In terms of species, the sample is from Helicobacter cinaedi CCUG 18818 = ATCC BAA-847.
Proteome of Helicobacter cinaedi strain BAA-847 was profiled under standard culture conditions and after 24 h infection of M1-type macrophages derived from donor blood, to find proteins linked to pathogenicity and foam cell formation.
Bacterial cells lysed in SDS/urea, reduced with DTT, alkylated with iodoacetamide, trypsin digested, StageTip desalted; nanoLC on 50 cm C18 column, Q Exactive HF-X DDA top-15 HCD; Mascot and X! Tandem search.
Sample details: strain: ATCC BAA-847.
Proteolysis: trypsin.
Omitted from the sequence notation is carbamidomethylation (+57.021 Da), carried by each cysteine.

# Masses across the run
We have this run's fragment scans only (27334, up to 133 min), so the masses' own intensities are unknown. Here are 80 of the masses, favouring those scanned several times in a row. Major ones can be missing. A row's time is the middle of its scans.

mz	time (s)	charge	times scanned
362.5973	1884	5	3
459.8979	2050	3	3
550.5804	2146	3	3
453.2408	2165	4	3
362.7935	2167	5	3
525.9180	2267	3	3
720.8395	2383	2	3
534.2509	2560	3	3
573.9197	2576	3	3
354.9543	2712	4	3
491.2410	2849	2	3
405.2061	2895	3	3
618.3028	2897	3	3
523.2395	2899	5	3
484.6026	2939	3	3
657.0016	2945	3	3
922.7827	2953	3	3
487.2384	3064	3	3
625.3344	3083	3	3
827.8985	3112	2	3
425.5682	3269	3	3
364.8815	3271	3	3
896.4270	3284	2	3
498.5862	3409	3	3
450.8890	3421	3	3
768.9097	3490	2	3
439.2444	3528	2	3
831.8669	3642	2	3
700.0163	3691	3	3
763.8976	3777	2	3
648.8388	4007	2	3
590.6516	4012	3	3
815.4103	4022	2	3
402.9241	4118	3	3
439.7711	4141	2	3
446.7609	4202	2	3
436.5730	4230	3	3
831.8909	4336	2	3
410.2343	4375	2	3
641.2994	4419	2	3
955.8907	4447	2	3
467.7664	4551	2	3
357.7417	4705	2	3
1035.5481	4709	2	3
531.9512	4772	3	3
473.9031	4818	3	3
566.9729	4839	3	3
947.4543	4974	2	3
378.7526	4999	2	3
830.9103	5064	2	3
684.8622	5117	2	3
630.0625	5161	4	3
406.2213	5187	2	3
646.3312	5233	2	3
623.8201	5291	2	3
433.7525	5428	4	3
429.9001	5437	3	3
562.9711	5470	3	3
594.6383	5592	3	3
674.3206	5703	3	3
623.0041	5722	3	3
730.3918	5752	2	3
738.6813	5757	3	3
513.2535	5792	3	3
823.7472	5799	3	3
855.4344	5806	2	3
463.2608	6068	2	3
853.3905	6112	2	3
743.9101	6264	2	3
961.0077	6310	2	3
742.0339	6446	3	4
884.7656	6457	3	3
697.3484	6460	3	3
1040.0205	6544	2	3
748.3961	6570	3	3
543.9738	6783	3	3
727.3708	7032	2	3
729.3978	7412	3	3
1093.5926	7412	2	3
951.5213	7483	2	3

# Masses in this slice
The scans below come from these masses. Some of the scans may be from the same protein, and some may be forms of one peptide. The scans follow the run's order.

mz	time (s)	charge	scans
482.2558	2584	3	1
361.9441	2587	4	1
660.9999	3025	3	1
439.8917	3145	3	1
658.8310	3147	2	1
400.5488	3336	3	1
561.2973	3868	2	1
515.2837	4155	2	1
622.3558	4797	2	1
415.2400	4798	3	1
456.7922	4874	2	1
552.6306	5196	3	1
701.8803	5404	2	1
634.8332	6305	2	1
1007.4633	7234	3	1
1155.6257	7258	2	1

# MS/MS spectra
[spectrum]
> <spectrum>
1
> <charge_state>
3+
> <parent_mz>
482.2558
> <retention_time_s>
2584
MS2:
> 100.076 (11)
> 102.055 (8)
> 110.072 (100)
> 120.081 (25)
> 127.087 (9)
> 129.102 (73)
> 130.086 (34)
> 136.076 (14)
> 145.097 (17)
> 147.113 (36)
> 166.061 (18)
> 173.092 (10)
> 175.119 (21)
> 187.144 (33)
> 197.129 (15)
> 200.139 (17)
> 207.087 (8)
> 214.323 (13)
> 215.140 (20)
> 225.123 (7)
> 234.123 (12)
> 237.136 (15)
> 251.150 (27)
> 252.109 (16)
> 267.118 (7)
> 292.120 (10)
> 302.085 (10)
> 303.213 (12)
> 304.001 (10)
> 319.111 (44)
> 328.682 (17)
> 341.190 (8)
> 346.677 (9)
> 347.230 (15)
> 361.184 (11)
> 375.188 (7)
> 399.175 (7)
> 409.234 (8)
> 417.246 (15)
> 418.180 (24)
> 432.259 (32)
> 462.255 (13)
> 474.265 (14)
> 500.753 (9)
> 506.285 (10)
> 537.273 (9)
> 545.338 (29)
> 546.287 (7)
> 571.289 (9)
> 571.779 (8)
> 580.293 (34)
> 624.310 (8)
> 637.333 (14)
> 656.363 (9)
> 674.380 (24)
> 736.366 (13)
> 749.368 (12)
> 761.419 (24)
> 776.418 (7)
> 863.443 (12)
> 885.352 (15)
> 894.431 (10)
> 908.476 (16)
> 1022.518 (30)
Interpretation: ATLHNFSEIERK (99%)
Protein: DNA ligase (ligA, A0AAI8MMB1)
Marked peaks:
102.06  Imm-E
110.07  Imm-H
120.08  Imm-F
129.10  y1-H2O
130.09  y1-NH3
145.10  a2
147.11  y1
173.09  b2
303.21  y2
399.18  int(HNF)
432.26  y3
537.27  b5
545.34  y4
571.29  y9-H2O^2+
571.78  b10^2+
580.29  y9^2+
656.36  y5-H2O
674.38  y5
761.42  y6
908.48  y7
1022.52  y8

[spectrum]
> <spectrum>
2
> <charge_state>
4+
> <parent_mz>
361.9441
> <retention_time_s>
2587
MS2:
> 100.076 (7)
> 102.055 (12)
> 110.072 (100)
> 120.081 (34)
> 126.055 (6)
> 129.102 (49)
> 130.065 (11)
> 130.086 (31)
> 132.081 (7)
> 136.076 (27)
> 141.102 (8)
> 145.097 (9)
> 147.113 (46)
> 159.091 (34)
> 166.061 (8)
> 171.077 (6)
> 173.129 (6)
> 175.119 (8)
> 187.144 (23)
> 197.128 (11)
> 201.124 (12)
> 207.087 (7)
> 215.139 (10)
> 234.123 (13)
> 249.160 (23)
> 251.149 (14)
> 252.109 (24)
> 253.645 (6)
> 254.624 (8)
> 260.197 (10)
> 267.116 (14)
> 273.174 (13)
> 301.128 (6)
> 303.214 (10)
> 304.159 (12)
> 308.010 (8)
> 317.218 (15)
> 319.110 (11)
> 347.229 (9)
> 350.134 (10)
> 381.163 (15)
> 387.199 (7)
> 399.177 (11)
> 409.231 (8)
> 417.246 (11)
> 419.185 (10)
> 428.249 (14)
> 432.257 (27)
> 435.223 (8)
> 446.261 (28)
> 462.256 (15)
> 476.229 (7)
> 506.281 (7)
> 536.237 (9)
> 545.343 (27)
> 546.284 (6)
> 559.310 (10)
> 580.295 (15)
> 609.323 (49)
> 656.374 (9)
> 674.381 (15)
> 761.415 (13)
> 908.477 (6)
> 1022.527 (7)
The same neutral mass as scan 1, at another charge and at about the same time. Recurring here: scan 1's y2, y3, y4, y5, y6, y7, y8 and y9^2+.
Interpretation: ATLHNFSEIERK (99%)
Protein: DNA ligase (ligA, A0AAI8MMB1)
Marked peaks:
102.06  Imm-E
110.07  Imm-H
120.08  Imm-F
129.10  y1-H2O
130.09  y1-NH3
145.10  a2
147.11  y1
273.17  y4^2+
303.21  y2
387.20  y9^3+
399.18  int(HNF)
432.26  y3
545.34  y4
580.30  y9^2+
656.37  y5-H2O
674.38  y5
761.42  y6
908.48  y7
1022.53  y8

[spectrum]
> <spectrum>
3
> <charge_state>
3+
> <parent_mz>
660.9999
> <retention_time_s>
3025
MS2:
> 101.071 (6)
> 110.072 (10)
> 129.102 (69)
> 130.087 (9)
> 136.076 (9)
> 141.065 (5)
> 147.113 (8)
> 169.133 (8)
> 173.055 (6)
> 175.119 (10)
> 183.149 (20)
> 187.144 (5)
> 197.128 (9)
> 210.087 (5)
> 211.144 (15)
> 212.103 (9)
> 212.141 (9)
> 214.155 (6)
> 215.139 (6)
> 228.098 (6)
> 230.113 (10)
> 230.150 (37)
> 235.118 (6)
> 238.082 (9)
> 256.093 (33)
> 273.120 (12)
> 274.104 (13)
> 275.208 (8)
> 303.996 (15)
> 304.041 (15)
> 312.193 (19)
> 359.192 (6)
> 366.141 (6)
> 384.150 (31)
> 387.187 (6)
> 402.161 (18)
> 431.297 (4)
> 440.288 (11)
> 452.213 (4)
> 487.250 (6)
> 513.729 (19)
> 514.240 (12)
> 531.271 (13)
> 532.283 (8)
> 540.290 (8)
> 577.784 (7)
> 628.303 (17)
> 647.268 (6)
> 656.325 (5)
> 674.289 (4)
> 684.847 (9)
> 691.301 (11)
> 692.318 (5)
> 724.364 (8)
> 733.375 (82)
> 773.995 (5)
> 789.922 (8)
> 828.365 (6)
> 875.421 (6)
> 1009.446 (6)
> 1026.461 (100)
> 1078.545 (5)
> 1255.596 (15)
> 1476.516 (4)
Interpretation: DGTQIPITKPTHCPVCR picked at isotope +1 (99%)
Protein: DNA ligase (ligA, A0AAI8MMB1)
Marked peaks:
101.07  Imm-Q
110.07  Imm-H
169.13  int(PV-CO)
173.06  b2
175.12  y1
183.15  int(IP-CO)
187.14  int(IT-CO)
197.13  int(PV)
211.14  int(IP)
212.10  int(TQ-H2O)
212.14  int(TK-H2O)
215.14  int(IT)
230.11  int(TQ)
230.15  int(TK)
256.09  b3-H2O
274.10  b3
312.19  int(PIT)
384.15  b4-H2O
402.16  b4
440.29  int(PITK)
513.73  y8^2+
514.24  y4-NH3
531.27  y4
577.78  y9^2+
628.30  y10^2+
684.85  y11^2+
691.30  y5
692.32  int(PTHCPV)
724.36  y12-H2O^2+
733.38  y12^2+
789.92  y13^2+
828.37  y6
1026.46  y8
1255.60  y10

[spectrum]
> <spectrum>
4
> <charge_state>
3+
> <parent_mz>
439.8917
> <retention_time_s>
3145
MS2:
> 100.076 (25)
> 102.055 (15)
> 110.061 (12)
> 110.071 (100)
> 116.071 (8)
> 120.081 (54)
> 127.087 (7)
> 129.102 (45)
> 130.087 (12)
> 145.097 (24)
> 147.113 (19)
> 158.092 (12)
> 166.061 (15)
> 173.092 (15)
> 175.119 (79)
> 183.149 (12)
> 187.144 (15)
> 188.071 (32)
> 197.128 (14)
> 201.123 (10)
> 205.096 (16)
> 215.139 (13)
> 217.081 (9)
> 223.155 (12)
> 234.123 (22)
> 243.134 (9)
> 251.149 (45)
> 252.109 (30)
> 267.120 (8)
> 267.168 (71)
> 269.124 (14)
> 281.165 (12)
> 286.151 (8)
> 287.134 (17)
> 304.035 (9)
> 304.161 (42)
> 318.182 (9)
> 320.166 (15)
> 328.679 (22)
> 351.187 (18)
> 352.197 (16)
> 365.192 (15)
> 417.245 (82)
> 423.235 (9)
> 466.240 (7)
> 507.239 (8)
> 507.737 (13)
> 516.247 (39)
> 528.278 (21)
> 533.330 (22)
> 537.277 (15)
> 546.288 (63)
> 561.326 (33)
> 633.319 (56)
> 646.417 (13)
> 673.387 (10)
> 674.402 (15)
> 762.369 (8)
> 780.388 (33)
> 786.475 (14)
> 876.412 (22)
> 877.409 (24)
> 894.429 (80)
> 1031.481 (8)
Interpretation: ATLHNFSEIER picked at isotope +1 (99%)
Protein: DNA ligase (ligA, A0AAI8MMB1)
Marked peaks:
102.06  Imm-E
110.07  Imm-H
120.08  Imm-F
145.10  a2
158.09  y1-NH3
173.09  b2
175.12  y1
187.14  int(TL-CO)
197.13  int(TL-H2O)
215.14  int(TL)
217.08  int(SE)
223.16  int(LH-CO)
243.13  int(EI)
251.15  int(LH)
252.11  int(HN)
286.15  y2-H2O
287.13  y2-NH3
304.16  y2
352.20  int(TLH)
365.19  int(LHN)
417.25  y3
423.24  b4
466.24  int(TLHN)
507.24  y8-H2O^2+
507.74  y8-NH3^2+
516.25  y8^2+
528.28  y4-H2O
537.28  b5
546.29  y4
633.32  y5
762.37  y6-H2O
780.39  y6
876.41  y7-H2O
877.41  y7-NH3
894.43  y7
1031.48  y8

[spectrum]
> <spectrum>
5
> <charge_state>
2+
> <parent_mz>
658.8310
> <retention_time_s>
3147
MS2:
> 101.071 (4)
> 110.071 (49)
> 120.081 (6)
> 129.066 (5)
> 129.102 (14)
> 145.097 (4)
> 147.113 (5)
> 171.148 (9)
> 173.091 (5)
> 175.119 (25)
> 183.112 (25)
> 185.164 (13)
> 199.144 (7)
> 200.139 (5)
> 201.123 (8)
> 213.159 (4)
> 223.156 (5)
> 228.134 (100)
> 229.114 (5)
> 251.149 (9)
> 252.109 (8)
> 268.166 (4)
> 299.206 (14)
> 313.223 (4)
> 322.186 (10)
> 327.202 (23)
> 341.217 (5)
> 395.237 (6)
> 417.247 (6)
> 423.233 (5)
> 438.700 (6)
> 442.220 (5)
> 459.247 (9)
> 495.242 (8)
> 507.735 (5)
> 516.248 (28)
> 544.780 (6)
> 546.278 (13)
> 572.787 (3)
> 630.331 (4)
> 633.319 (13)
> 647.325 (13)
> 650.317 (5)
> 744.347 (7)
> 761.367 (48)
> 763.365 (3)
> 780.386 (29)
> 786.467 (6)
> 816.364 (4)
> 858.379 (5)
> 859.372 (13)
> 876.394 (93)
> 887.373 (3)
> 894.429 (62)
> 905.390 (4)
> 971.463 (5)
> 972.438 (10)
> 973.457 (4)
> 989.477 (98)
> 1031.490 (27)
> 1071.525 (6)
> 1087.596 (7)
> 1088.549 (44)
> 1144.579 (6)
Against scan 1, this peptide measures about 128.10 Da lighter. Recurring here: that scan's b2. Shifted by that mass: scan 1's y2 to 175.12 (y1 here), y4 to 417.25 (y3 here), y6 to 633.32 (y5 here), y7 to 780.39 (y6 here), y8 to 894.43 (y7 here).
Interpretation: ATLHNFSEIER (99%)
Protein: DNA ligase (ligA, A0AAI8MMB1)
Marked peaks:
110.07  Imm-H
120.08  Imm-F
145.10  a2
173.09  b2
175.12  y1
268.17  b3-H2O
395.24  a4
417.25  y3
423.23  b4
507.74  y8-NH3^2+
516.25  y8^2+
572.79  y9^2+
633.32  y5
650.32  parent-NH3^2+
763.37  y6-NH3
780.39  y6
894.43  y7
1031.49  y8
1144.58  y9

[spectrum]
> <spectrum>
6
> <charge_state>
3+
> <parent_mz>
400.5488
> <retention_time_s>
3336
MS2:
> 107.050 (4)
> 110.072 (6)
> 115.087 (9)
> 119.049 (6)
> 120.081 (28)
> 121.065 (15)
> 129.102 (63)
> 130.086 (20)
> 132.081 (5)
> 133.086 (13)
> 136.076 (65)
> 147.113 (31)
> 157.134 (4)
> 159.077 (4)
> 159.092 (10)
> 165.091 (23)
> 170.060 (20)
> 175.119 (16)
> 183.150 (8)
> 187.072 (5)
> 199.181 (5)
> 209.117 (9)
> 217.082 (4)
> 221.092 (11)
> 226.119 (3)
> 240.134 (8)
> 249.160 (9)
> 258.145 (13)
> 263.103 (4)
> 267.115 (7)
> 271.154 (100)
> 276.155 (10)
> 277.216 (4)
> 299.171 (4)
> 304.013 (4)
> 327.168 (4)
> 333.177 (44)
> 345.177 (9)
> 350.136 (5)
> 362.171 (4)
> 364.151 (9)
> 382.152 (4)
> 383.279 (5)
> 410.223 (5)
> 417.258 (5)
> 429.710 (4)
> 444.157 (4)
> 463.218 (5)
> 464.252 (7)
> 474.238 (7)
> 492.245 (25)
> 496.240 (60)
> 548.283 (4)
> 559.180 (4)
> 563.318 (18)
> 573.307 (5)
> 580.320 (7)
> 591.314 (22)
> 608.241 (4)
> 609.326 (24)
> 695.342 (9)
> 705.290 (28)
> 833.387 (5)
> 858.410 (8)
Interpretation: KTDFVIYGEK (99%)
Protein: DNA ligase (ligA, A0AAI8MMB1)
Marked peaks:
120.08  Imm-F
129.10  y1-H2O
130.09  y1-NH3
136.08  Imm-Y
147.11  y1
159.08  int(GE-CO)
187.07  int(GE)
217.08  int(TD)
221.09  int(YG)
258.15  y2-H2O
263.10  int(DF)
276.16  y2
327.17  b3-H2O
333.18  y3
345.18  b3
350.14  int(YGE)
362.17  int(DFV)
364.15  int(TDF)
463.22  int(TDFV)
464.25  a4
474.24  b4-H2O
492.25  b4
496.24  y4
563.32  a5
573.31  b5-H2O
591.31  b5
609.33  y5

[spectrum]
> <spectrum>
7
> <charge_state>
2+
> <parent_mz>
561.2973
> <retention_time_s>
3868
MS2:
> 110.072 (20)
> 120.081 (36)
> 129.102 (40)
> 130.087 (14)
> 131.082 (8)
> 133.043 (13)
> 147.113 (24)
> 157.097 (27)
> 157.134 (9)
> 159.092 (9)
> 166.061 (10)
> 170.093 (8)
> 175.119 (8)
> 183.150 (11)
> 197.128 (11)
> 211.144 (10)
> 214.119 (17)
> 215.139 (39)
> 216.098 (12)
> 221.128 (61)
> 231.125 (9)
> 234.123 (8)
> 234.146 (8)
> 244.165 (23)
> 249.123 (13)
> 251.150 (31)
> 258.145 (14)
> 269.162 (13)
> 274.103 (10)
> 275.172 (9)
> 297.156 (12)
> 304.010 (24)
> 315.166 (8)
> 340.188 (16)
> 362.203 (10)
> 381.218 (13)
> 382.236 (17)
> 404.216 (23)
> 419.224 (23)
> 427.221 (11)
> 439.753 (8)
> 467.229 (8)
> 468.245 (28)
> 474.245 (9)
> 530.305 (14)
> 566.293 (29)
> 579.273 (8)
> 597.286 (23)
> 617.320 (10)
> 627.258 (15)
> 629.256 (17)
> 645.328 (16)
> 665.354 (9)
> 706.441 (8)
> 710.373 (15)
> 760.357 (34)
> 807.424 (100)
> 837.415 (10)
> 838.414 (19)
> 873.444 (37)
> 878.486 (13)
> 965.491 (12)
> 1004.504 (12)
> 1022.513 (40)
Interpretation: VGGTPLESFSK (99%)
Protein: DNA ligase (ligA, A0AAI8MMB1)
Marked peaks:
120.08  Imm-F
129.10  a2
130.09  y1-NH3
147.11  y1
157.10  b2
214.12  b3
216.10  int(GGT)
234.15  y2
297.16  b4-H2O
315.17  b4
340.19  int(PLE)
404.22  y7^2+
427.22  int(PLES)
468.25  y4
474.25  y9-H2O^2+
579.27  y5-H2O
597.29  y5
710.37  y6
807.42  y7
965.49  y9
1004.50  y10-H2O
1022.51  y10
Probably co-isolated: IHSECLTGDVFGSQK, charge 3, m/z 559.94; its peaks: b2 251.15, y2 275.17, y3 362.20, y4 419.22, y5 566.29, b5 627.26, y8 837.42

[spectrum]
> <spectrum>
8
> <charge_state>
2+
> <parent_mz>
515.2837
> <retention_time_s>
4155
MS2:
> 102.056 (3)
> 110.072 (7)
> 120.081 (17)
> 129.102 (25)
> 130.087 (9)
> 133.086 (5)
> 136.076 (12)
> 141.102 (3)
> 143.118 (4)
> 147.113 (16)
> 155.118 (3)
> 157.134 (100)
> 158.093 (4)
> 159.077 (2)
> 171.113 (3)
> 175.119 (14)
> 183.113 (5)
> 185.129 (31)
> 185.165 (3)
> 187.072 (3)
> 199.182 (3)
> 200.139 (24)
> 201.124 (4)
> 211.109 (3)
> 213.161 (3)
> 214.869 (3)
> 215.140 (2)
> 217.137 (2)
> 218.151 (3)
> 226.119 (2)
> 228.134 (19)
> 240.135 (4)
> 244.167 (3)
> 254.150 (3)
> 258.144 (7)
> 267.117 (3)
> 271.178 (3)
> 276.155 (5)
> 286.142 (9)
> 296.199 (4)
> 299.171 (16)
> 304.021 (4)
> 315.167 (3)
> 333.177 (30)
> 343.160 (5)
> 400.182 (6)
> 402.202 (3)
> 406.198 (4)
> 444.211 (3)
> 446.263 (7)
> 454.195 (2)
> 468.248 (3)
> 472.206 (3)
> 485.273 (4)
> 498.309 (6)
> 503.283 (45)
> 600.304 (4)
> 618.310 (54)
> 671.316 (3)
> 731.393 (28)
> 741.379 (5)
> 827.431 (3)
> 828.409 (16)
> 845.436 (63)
Interpretation: ALNIDGLGEK (99%)
Protein: DNA ligase (ligA, A0AAI8MMB1)
Marked peaks:
102.06  Imm-E
129.10  y1-H2O
130.09  y1-NH3
143.12  int(GL-CO)
147.11  y1
157.13  a2
159.08  int(GE-CO)
171.11  int(GL)
185.13  b2
187.07  int(GE)
200.14  int(LN-CO)
228.13  int(LN)
258.14  y2-H2O
271.18  a3
276.16  y2
286.14  int(IDG)
299.17  b3
315.17  y3-H2O
333.18  y3
343.16  int(NID)
400.18  int(NIDG)
446.26  y4
485.27  y5-H2O
503.28  y5
600.30  y6-H2O
618.31  y6
731.39  y7
827.43  y8-H2O
828.41  y8-NH3
845.44  y8

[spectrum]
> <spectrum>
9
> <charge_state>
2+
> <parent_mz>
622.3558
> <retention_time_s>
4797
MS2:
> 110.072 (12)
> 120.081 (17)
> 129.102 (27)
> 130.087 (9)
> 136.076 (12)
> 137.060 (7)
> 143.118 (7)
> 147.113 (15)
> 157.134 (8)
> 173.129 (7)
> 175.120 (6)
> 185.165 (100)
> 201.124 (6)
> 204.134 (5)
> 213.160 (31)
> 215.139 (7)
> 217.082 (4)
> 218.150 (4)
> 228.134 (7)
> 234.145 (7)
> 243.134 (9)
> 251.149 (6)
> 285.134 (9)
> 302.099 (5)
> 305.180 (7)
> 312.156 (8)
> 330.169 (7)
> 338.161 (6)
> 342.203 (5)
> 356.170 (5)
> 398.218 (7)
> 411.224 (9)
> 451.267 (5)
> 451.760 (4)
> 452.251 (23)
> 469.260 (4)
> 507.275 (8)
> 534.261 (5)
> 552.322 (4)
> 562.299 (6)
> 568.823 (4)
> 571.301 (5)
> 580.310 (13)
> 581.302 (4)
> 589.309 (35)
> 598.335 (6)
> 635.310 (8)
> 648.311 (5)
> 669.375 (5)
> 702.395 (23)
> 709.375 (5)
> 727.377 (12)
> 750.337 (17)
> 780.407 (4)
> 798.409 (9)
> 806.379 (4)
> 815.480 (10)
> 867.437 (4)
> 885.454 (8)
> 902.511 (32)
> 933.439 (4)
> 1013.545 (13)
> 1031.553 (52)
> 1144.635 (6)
Interpretation: VIESIIHFASK (99%)
Protein: DNA ligase (ligA, A0AAI8MMB1)
Marked peaks:
110.07  Imm-H
120.08  Imm-F
129.10  y1-H2O
130.09  y1-NH3
147.11  y1
173.13  int(SI-CO)
185.17  a2
201.12  int(SI)
213.16  b2
215.14  int(IE-CO)
217.08  int(ES)
234.15  y2
243.13  int(IE)
251.15  int(IH)
285.13  int(HF)
305.18  y3
312.16  int(IES-H2O)
330.17  int(IES)
342.20  b3
356.17  int(HFA)
398.22  int(IHF)
411.22  b4-H2O
451.27  int(SIIH)
451.76  y8^2+
452.25  y4
507.28  y9-H2O^2+
571.30  y5-H2O
589.31  y5
702.40  y6
815.48  y7
902.51  y8
1013.55  y9-H2O
1031.55  y9
1144.64  y10

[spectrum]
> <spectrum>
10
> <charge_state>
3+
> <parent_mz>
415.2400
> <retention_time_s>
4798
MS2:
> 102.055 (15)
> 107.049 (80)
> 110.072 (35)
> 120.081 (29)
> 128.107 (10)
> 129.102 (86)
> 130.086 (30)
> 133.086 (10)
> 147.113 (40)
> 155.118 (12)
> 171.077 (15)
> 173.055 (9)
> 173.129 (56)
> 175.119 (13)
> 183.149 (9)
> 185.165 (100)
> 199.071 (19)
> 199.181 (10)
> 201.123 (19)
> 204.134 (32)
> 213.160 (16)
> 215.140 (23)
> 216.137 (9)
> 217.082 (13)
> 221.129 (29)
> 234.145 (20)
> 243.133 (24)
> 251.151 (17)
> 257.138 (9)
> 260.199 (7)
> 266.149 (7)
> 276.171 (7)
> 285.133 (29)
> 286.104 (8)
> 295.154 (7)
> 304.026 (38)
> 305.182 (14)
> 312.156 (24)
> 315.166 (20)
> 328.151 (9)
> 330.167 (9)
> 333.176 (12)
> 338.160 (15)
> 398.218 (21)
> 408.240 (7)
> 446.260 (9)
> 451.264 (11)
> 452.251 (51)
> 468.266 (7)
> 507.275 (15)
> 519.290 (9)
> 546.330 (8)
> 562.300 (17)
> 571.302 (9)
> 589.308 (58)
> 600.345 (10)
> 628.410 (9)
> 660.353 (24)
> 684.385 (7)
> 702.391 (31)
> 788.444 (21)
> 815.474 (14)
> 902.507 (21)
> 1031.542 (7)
The same neutral mass as scan 9, at another charge and at about the same time. Shared peaks include scan 9's y2, y3, y4, y5, y6, y7, y8 and y9.
Interpretation: VIESIIHFASK (99%)
Protein: DNA ligase (ligA, A0AAI8MMB1)
Marked peaks:
102.06  Imm-E
110.07  Imm-H
120.08  Imm-F
129.10  y1-H2O
130.09  y1-NH3
147.11  y1
185.17  a2
213.16  b2
216.14  y2-H2O
234.15  y2
295.15  y5^2+
305.18  y3
312.16  int(IES-H2O)
330.17  int(IES)
398.22  int(IHF)
408.24  y7^2+
451.26  int(SIIH)
452.25  y4
507.28  y9-H2O^2+
571.30  y5-H2O
589.31  y5
684.39  y6-H2O
702.39  y6
815.47  y7
902.51  y8
1031.54  y9

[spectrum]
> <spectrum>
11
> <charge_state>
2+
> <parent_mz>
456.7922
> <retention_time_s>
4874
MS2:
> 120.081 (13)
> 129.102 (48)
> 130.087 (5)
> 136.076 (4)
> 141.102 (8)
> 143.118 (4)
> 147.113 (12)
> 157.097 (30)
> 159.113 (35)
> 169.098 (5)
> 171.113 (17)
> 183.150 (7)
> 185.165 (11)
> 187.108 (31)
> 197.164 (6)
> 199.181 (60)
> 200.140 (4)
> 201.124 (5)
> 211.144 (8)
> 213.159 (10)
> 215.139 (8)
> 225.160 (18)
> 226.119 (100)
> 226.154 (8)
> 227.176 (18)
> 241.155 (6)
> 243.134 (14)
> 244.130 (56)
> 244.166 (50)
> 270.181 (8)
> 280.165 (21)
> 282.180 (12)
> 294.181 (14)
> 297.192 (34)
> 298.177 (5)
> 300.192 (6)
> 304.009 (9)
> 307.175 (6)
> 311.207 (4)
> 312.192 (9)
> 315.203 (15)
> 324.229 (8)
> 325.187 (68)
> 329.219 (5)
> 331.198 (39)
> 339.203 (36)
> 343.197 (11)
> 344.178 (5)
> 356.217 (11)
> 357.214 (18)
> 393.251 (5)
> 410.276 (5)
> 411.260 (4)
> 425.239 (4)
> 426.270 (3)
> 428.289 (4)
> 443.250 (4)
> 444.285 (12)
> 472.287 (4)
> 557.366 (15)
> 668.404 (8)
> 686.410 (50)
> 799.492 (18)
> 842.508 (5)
Interpretation: LLEIISPK (99%)
Protein: DNA ligase (ligA, A0AAI8MMB1)
Marked peaks:
129.10  y1-H2O
130.09  y1-NH3
147.11  y1
199.18  a2
226.15  y2-H2O
227.18  b2
244.17  y2
270.18  y5-H2O^2+
280.17  int(ISP-H2O)
298.18  int(ISP)
331.20  y3
356.22  b3
411.26  int(IISP)
426.27  y4-H2O
443.25  int(EIIS)
444.29  y4
557.37  y5
668.40  y6-H2O
686.41  y6
799.49  y7

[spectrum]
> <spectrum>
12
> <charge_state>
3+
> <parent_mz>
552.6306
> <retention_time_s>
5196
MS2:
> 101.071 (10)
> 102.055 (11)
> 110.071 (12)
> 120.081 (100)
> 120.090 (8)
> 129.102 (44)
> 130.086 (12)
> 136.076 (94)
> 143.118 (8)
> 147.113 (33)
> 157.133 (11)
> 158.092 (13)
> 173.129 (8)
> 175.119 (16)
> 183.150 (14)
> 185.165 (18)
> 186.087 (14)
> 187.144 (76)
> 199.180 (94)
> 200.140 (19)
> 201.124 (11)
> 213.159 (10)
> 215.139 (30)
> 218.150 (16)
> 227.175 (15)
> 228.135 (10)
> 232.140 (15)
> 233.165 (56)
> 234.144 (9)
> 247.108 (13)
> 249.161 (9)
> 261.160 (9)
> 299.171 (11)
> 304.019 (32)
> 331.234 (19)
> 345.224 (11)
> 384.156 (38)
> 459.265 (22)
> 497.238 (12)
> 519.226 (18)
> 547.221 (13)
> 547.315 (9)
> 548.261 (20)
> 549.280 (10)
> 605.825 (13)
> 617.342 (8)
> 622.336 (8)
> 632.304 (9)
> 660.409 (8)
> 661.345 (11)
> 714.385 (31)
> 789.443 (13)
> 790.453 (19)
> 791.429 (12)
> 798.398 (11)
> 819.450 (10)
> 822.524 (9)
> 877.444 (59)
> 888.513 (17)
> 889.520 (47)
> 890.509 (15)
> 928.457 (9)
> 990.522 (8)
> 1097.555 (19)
Interpretation: FINALGIEHIGEGASK (99%)
Protein: DNA ligase (ligA, A0AAI8MMB1)
Marked peaks:
102.06  Imm-E
110.07  Imm-H
120.08  Imm-F
129.10  y1-H2O
130.09  y1-NH3
147.11  y1
233.17  a2
234.14  y2
261.16  b2
299.17  int(INA)
548.26  y6
549.28  y11^2+
605.83  y12^2+
661.35  y7
798.40  y8
1097.56  y11

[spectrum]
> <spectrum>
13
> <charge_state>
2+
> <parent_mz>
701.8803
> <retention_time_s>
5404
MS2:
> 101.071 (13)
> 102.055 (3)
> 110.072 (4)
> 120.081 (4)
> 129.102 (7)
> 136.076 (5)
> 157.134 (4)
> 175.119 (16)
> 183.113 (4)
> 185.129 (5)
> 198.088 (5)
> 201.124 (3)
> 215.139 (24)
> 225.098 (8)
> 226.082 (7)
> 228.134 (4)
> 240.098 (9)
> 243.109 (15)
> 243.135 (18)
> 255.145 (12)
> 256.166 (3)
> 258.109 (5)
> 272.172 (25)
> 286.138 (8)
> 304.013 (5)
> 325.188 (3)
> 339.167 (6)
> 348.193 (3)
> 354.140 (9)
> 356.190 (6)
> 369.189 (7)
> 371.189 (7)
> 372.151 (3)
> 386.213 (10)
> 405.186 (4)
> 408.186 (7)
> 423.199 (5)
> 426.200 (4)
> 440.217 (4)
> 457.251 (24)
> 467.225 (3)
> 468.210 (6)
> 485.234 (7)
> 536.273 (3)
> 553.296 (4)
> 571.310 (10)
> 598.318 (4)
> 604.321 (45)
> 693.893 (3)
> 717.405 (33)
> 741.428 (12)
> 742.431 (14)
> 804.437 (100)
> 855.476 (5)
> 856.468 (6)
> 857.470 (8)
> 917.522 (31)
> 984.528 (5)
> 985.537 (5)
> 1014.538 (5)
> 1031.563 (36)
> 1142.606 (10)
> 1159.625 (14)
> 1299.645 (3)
Interpretation: LEQNLSLFANPR picked at isotope +1 (99%)
Protein: DNA ligase (ligA, A0AAI8MMB1)
Marked peaks:
101.07  Imm-Q
102.06  Imm-E
120.08  Imm-F
175.12  y1
183.11  int(LS-H2O)
201.12  int(LS)
215.14  a2
228.13  int(NL)
240.10  int(EQ-H2O)
243.11  int(QN)
243.14  b2
255.15  y2-NH3
258.11  int(EQ)
272.17  y2
348.19  int(SLF)
354.14  int(EQN-H2O)
356.19  int(QNL)
369.19  y3-NH3
371.19  b3
372.15  int(EQN)
386.21  y3
457.25  y4
467.23  b4-H2O
468.21  b4-NH3
485.23  b4
571.31  y10-H2O^2+
598.32  b5
604.32  y5
717.41  y6
804.44  y7
917.52  y8
1014.54  y9-NH3
1031.56  y9
1142.61  y10-NH3
1159.63  y10

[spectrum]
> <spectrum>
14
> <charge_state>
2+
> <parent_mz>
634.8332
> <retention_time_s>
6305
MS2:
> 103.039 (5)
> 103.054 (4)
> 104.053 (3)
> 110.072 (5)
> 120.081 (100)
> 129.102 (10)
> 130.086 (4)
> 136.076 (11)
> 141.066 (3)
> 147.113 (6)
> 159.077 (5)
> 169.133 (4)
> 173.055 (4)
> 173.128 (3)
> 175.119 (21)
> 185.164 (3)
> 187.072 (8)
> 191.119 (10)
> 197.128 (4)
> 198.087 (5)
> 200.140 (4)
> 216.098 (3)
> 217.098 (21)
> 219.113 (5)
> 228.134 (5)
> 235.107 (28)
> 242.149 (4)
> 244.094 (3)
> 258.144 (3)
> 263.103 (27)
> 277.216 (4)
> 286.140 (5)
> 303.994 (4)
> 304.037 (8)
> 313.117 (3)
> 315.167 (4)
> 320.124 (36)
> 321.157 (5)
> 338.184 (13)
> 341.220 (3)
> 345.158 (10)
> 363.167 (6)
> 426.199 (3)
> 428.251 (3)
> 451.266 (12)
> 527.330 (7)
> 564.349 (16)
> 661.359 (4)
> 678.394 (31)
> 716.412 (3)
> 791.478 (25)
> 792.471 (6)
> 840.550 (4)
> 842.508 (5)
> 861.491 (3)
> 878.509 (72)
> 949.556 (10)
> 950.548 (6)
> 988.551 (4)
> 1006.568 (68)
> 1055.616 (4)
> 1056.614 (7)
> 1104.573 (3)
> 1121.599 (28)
Interpretation: FDGASLNLLYR (99%)
Protein: DNA ligase (ligA, A0AAI8MMB1)
Marked peaks:
120.08  Imm-F
136.08  Imm-Y
141.07  int(AS-H2O)
159.08  int(AS)
173.06  int(DG)
175.12  y1
198.09  int(GAS-H2O)
200.14  int(LN-CO)
216.10  int(GAS)
228.13  int(LN)
235.11  a2
244.09  int(DGA)
263.10  b2
315.17  int(SLN)
320.12  b3
321.16  y2-NH3
338.18  y2
341.22  int(LNL)
428.25  int(SLNL)
451.27  y3
564.35  y4
678.39  y5
791.48  y6
861.49  y7-NH3
878.51  y7
988.55  y9-H2O
1006.57  y9
1104.57  y10-NH3
1121.60  y10

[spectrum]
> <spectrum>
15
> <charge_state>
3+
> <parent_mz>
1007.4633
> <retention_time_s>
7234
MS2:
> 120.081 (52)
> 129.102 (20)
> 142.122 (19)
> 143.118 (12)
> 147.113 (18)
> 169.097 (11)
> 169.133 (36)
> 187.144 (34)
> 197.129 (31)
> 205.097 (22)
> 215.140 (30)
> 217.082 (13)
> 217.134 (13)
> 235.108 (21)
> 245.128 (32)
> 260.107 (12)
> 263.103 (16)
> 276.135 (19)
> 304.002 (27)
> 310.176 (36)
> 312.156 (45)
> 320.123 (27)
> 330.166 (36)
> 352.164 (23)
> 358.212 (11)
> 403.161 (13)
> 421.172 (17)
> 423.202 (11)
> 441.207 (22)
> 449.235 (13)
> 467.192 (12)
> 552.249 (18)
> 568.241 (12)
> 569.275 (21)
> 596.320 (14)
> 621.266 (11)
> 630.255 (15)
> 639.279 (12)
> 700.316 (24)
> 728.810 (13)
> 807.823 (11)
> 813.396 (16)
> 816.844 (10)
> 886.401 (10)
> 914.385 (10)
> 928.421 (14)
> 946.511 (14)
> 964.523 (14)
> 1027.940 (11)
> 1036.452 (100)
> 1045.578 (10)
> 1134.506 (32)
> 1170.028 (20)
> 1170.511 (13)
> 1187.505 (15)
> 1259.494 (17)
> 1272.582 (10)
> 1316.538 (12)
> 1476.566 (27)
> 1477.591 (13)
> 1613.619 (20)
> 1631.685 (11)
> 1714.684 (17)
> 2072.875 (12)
Interpretation: ITDFGFAPVPFLTHCEGSDDIMQMYK picked at isotope +1 (99%)
Protein: DNA ligase (ligA, A0AAI8MMB1)
Marked peaks:
120.08  Imm-F
129.10  y1-H2O
147.11  y1
169.10  int(AP)
187.14  a2
197.13  b2-H2O
205.10  int(FG)
215.14  b2
217.08  int(TD)
217.13  int(PF-CO)
235.11  int(DF-CO)
245.13  int(PF)
260.11  int(MQ)
263.10  int(DF)
276.14  int(GFA)
310.18  y2
312.16  b3-H2O
320.12  int(DFG)
330.17  b3
352.16  int(FGF)
358.21  int(PFL)
421.17  int(TDFG)
423.20  y3-H2O
467.19  int(DFGF)
552.25  y4-NH3
569.28  y4
596.32  int(PFLTH)
700.32  y5
813.40  y6
914.39  y15^2+
928.42  y7
1027.94  y17-NH3^2+
1036.45  y17^2+
1134.51  y19^2+
1170.03  y20^2+
1187.51  y10
1316.54  y11
1476.57  y12
1613.62  y13
1714.68  y14

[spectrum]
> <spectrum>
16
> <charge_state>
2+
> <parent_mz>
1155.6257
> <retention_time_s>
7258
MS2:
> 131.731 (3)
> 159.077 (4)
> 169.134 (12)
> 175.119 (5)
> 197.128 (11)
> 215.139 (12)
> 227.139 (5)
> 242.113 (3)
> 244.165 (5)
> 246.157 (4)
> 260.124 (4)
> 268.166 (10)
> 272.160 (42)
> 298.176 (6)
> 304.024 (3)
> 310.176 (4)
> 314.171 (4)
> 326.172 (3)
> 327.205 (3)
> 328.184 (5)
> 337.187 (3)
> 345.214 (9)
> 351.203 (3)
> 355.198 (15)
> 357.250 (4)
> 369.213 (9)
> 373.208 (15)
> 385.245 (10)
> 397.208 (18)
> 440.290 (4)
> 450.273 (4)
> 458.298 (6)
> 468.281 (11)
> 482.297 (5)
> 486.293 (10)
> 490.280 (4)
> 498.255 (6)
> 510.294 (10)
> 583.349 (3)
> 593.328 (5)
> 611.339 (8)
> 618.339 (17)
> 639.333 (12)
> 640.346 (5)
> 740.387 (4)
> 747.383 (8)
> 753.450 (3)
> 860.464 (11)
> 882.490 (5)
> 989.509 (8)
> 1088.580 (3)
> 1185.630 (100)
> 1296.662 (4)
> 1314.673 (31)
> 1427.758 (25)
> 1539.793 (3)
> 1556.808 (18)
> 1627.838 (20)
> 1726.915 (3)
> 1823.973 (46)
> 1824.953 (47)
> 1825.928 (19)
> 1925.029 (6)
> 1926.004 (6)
Interpretation: TGIITPVAELEPVEIEGAMIAR picked at isotope +1 (99%)
Protein: DNA ligase (ligA, A0AAI8MMB1)
Marked peaks:
159.08  b2
169.13  int(PV-CO)
175.12  y1
197.13  int(PV)
215.14  int(IT)
244.17  a3
246.16  y2
268.17  int(PVA)
272.16  b3
298.18  int(TPV)
314.17  int(AEL)
326.17  int(EPV)
357.25  a4
369.21  int(TPVA)
385.25  b4
397.21  int(PVAE)
458.30  a5
468.28  b5-H2O
486.29  b5
490.28  y4
510.29  int(PVAEL)
583.35  b6
618.34  y6
639.33  int(PVAELE)
747.38  y7
753.45  b8
860.46  y8
882.49  b9
989.51  y9
1088.58  y10
1185.63  y11
1296.66  y12-H2O
1314.67  y12
1427.76  y13
1556.81  y14
1627.84  y15
1726.92  y16
1823.97  y17

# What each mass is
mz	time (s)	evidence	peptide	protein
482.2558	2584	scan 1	ATLHNFSEIERK	ligA
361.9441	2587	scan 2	ATLHNFSEIERK	ligA
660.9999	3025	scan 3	DGTQIPITKPTHCPVCR picked at isotope +1	ligA
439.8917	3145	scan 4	ATLHNFSEIER picked at isotope +1	ligA
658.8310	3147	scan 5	ATLHNFSEIER	ligA
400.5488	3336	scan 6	KTDFVIYGEK	ligA
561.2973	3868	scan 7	VGGTPLESFSK	ligA
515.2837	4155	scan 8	ALNIDGLGEK	ligA
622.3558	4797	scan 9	VIESIIHFASK	ligA
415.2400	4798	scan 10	VIESIIHFASK	ligA
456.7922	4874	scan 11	LLEIISPK	ligA
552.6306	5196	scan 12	FINALGIEHIGEGASK	ligA
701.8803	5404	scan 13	LEQNLSLFANPR picked at isotope +1	ligA
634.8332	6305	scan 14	FDGASLNLLYR	ligA
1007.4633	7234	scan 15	ITDFGFAPVPFLTHCEGSDDIMQMYK picked at isotope +1	ligA
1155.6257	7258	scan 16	TGIITPVAELEPVEIEGAMIAR picked at isotope +1	ligA

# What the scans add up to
- Scans 1, 2, 3, 4, 5, 6, 7, 8, 9, 10, 11, 12, 13, 14, 15 and 16: 13 peptides of DNA ligase (ligA, A0AAI8MMB1). These scans cover residues 60-70, 111-121, 181-192, 236-261, 324-357, 386-402, 423-433, 435-444, 498-513, 559-566 and 614-623 of its 651 residues.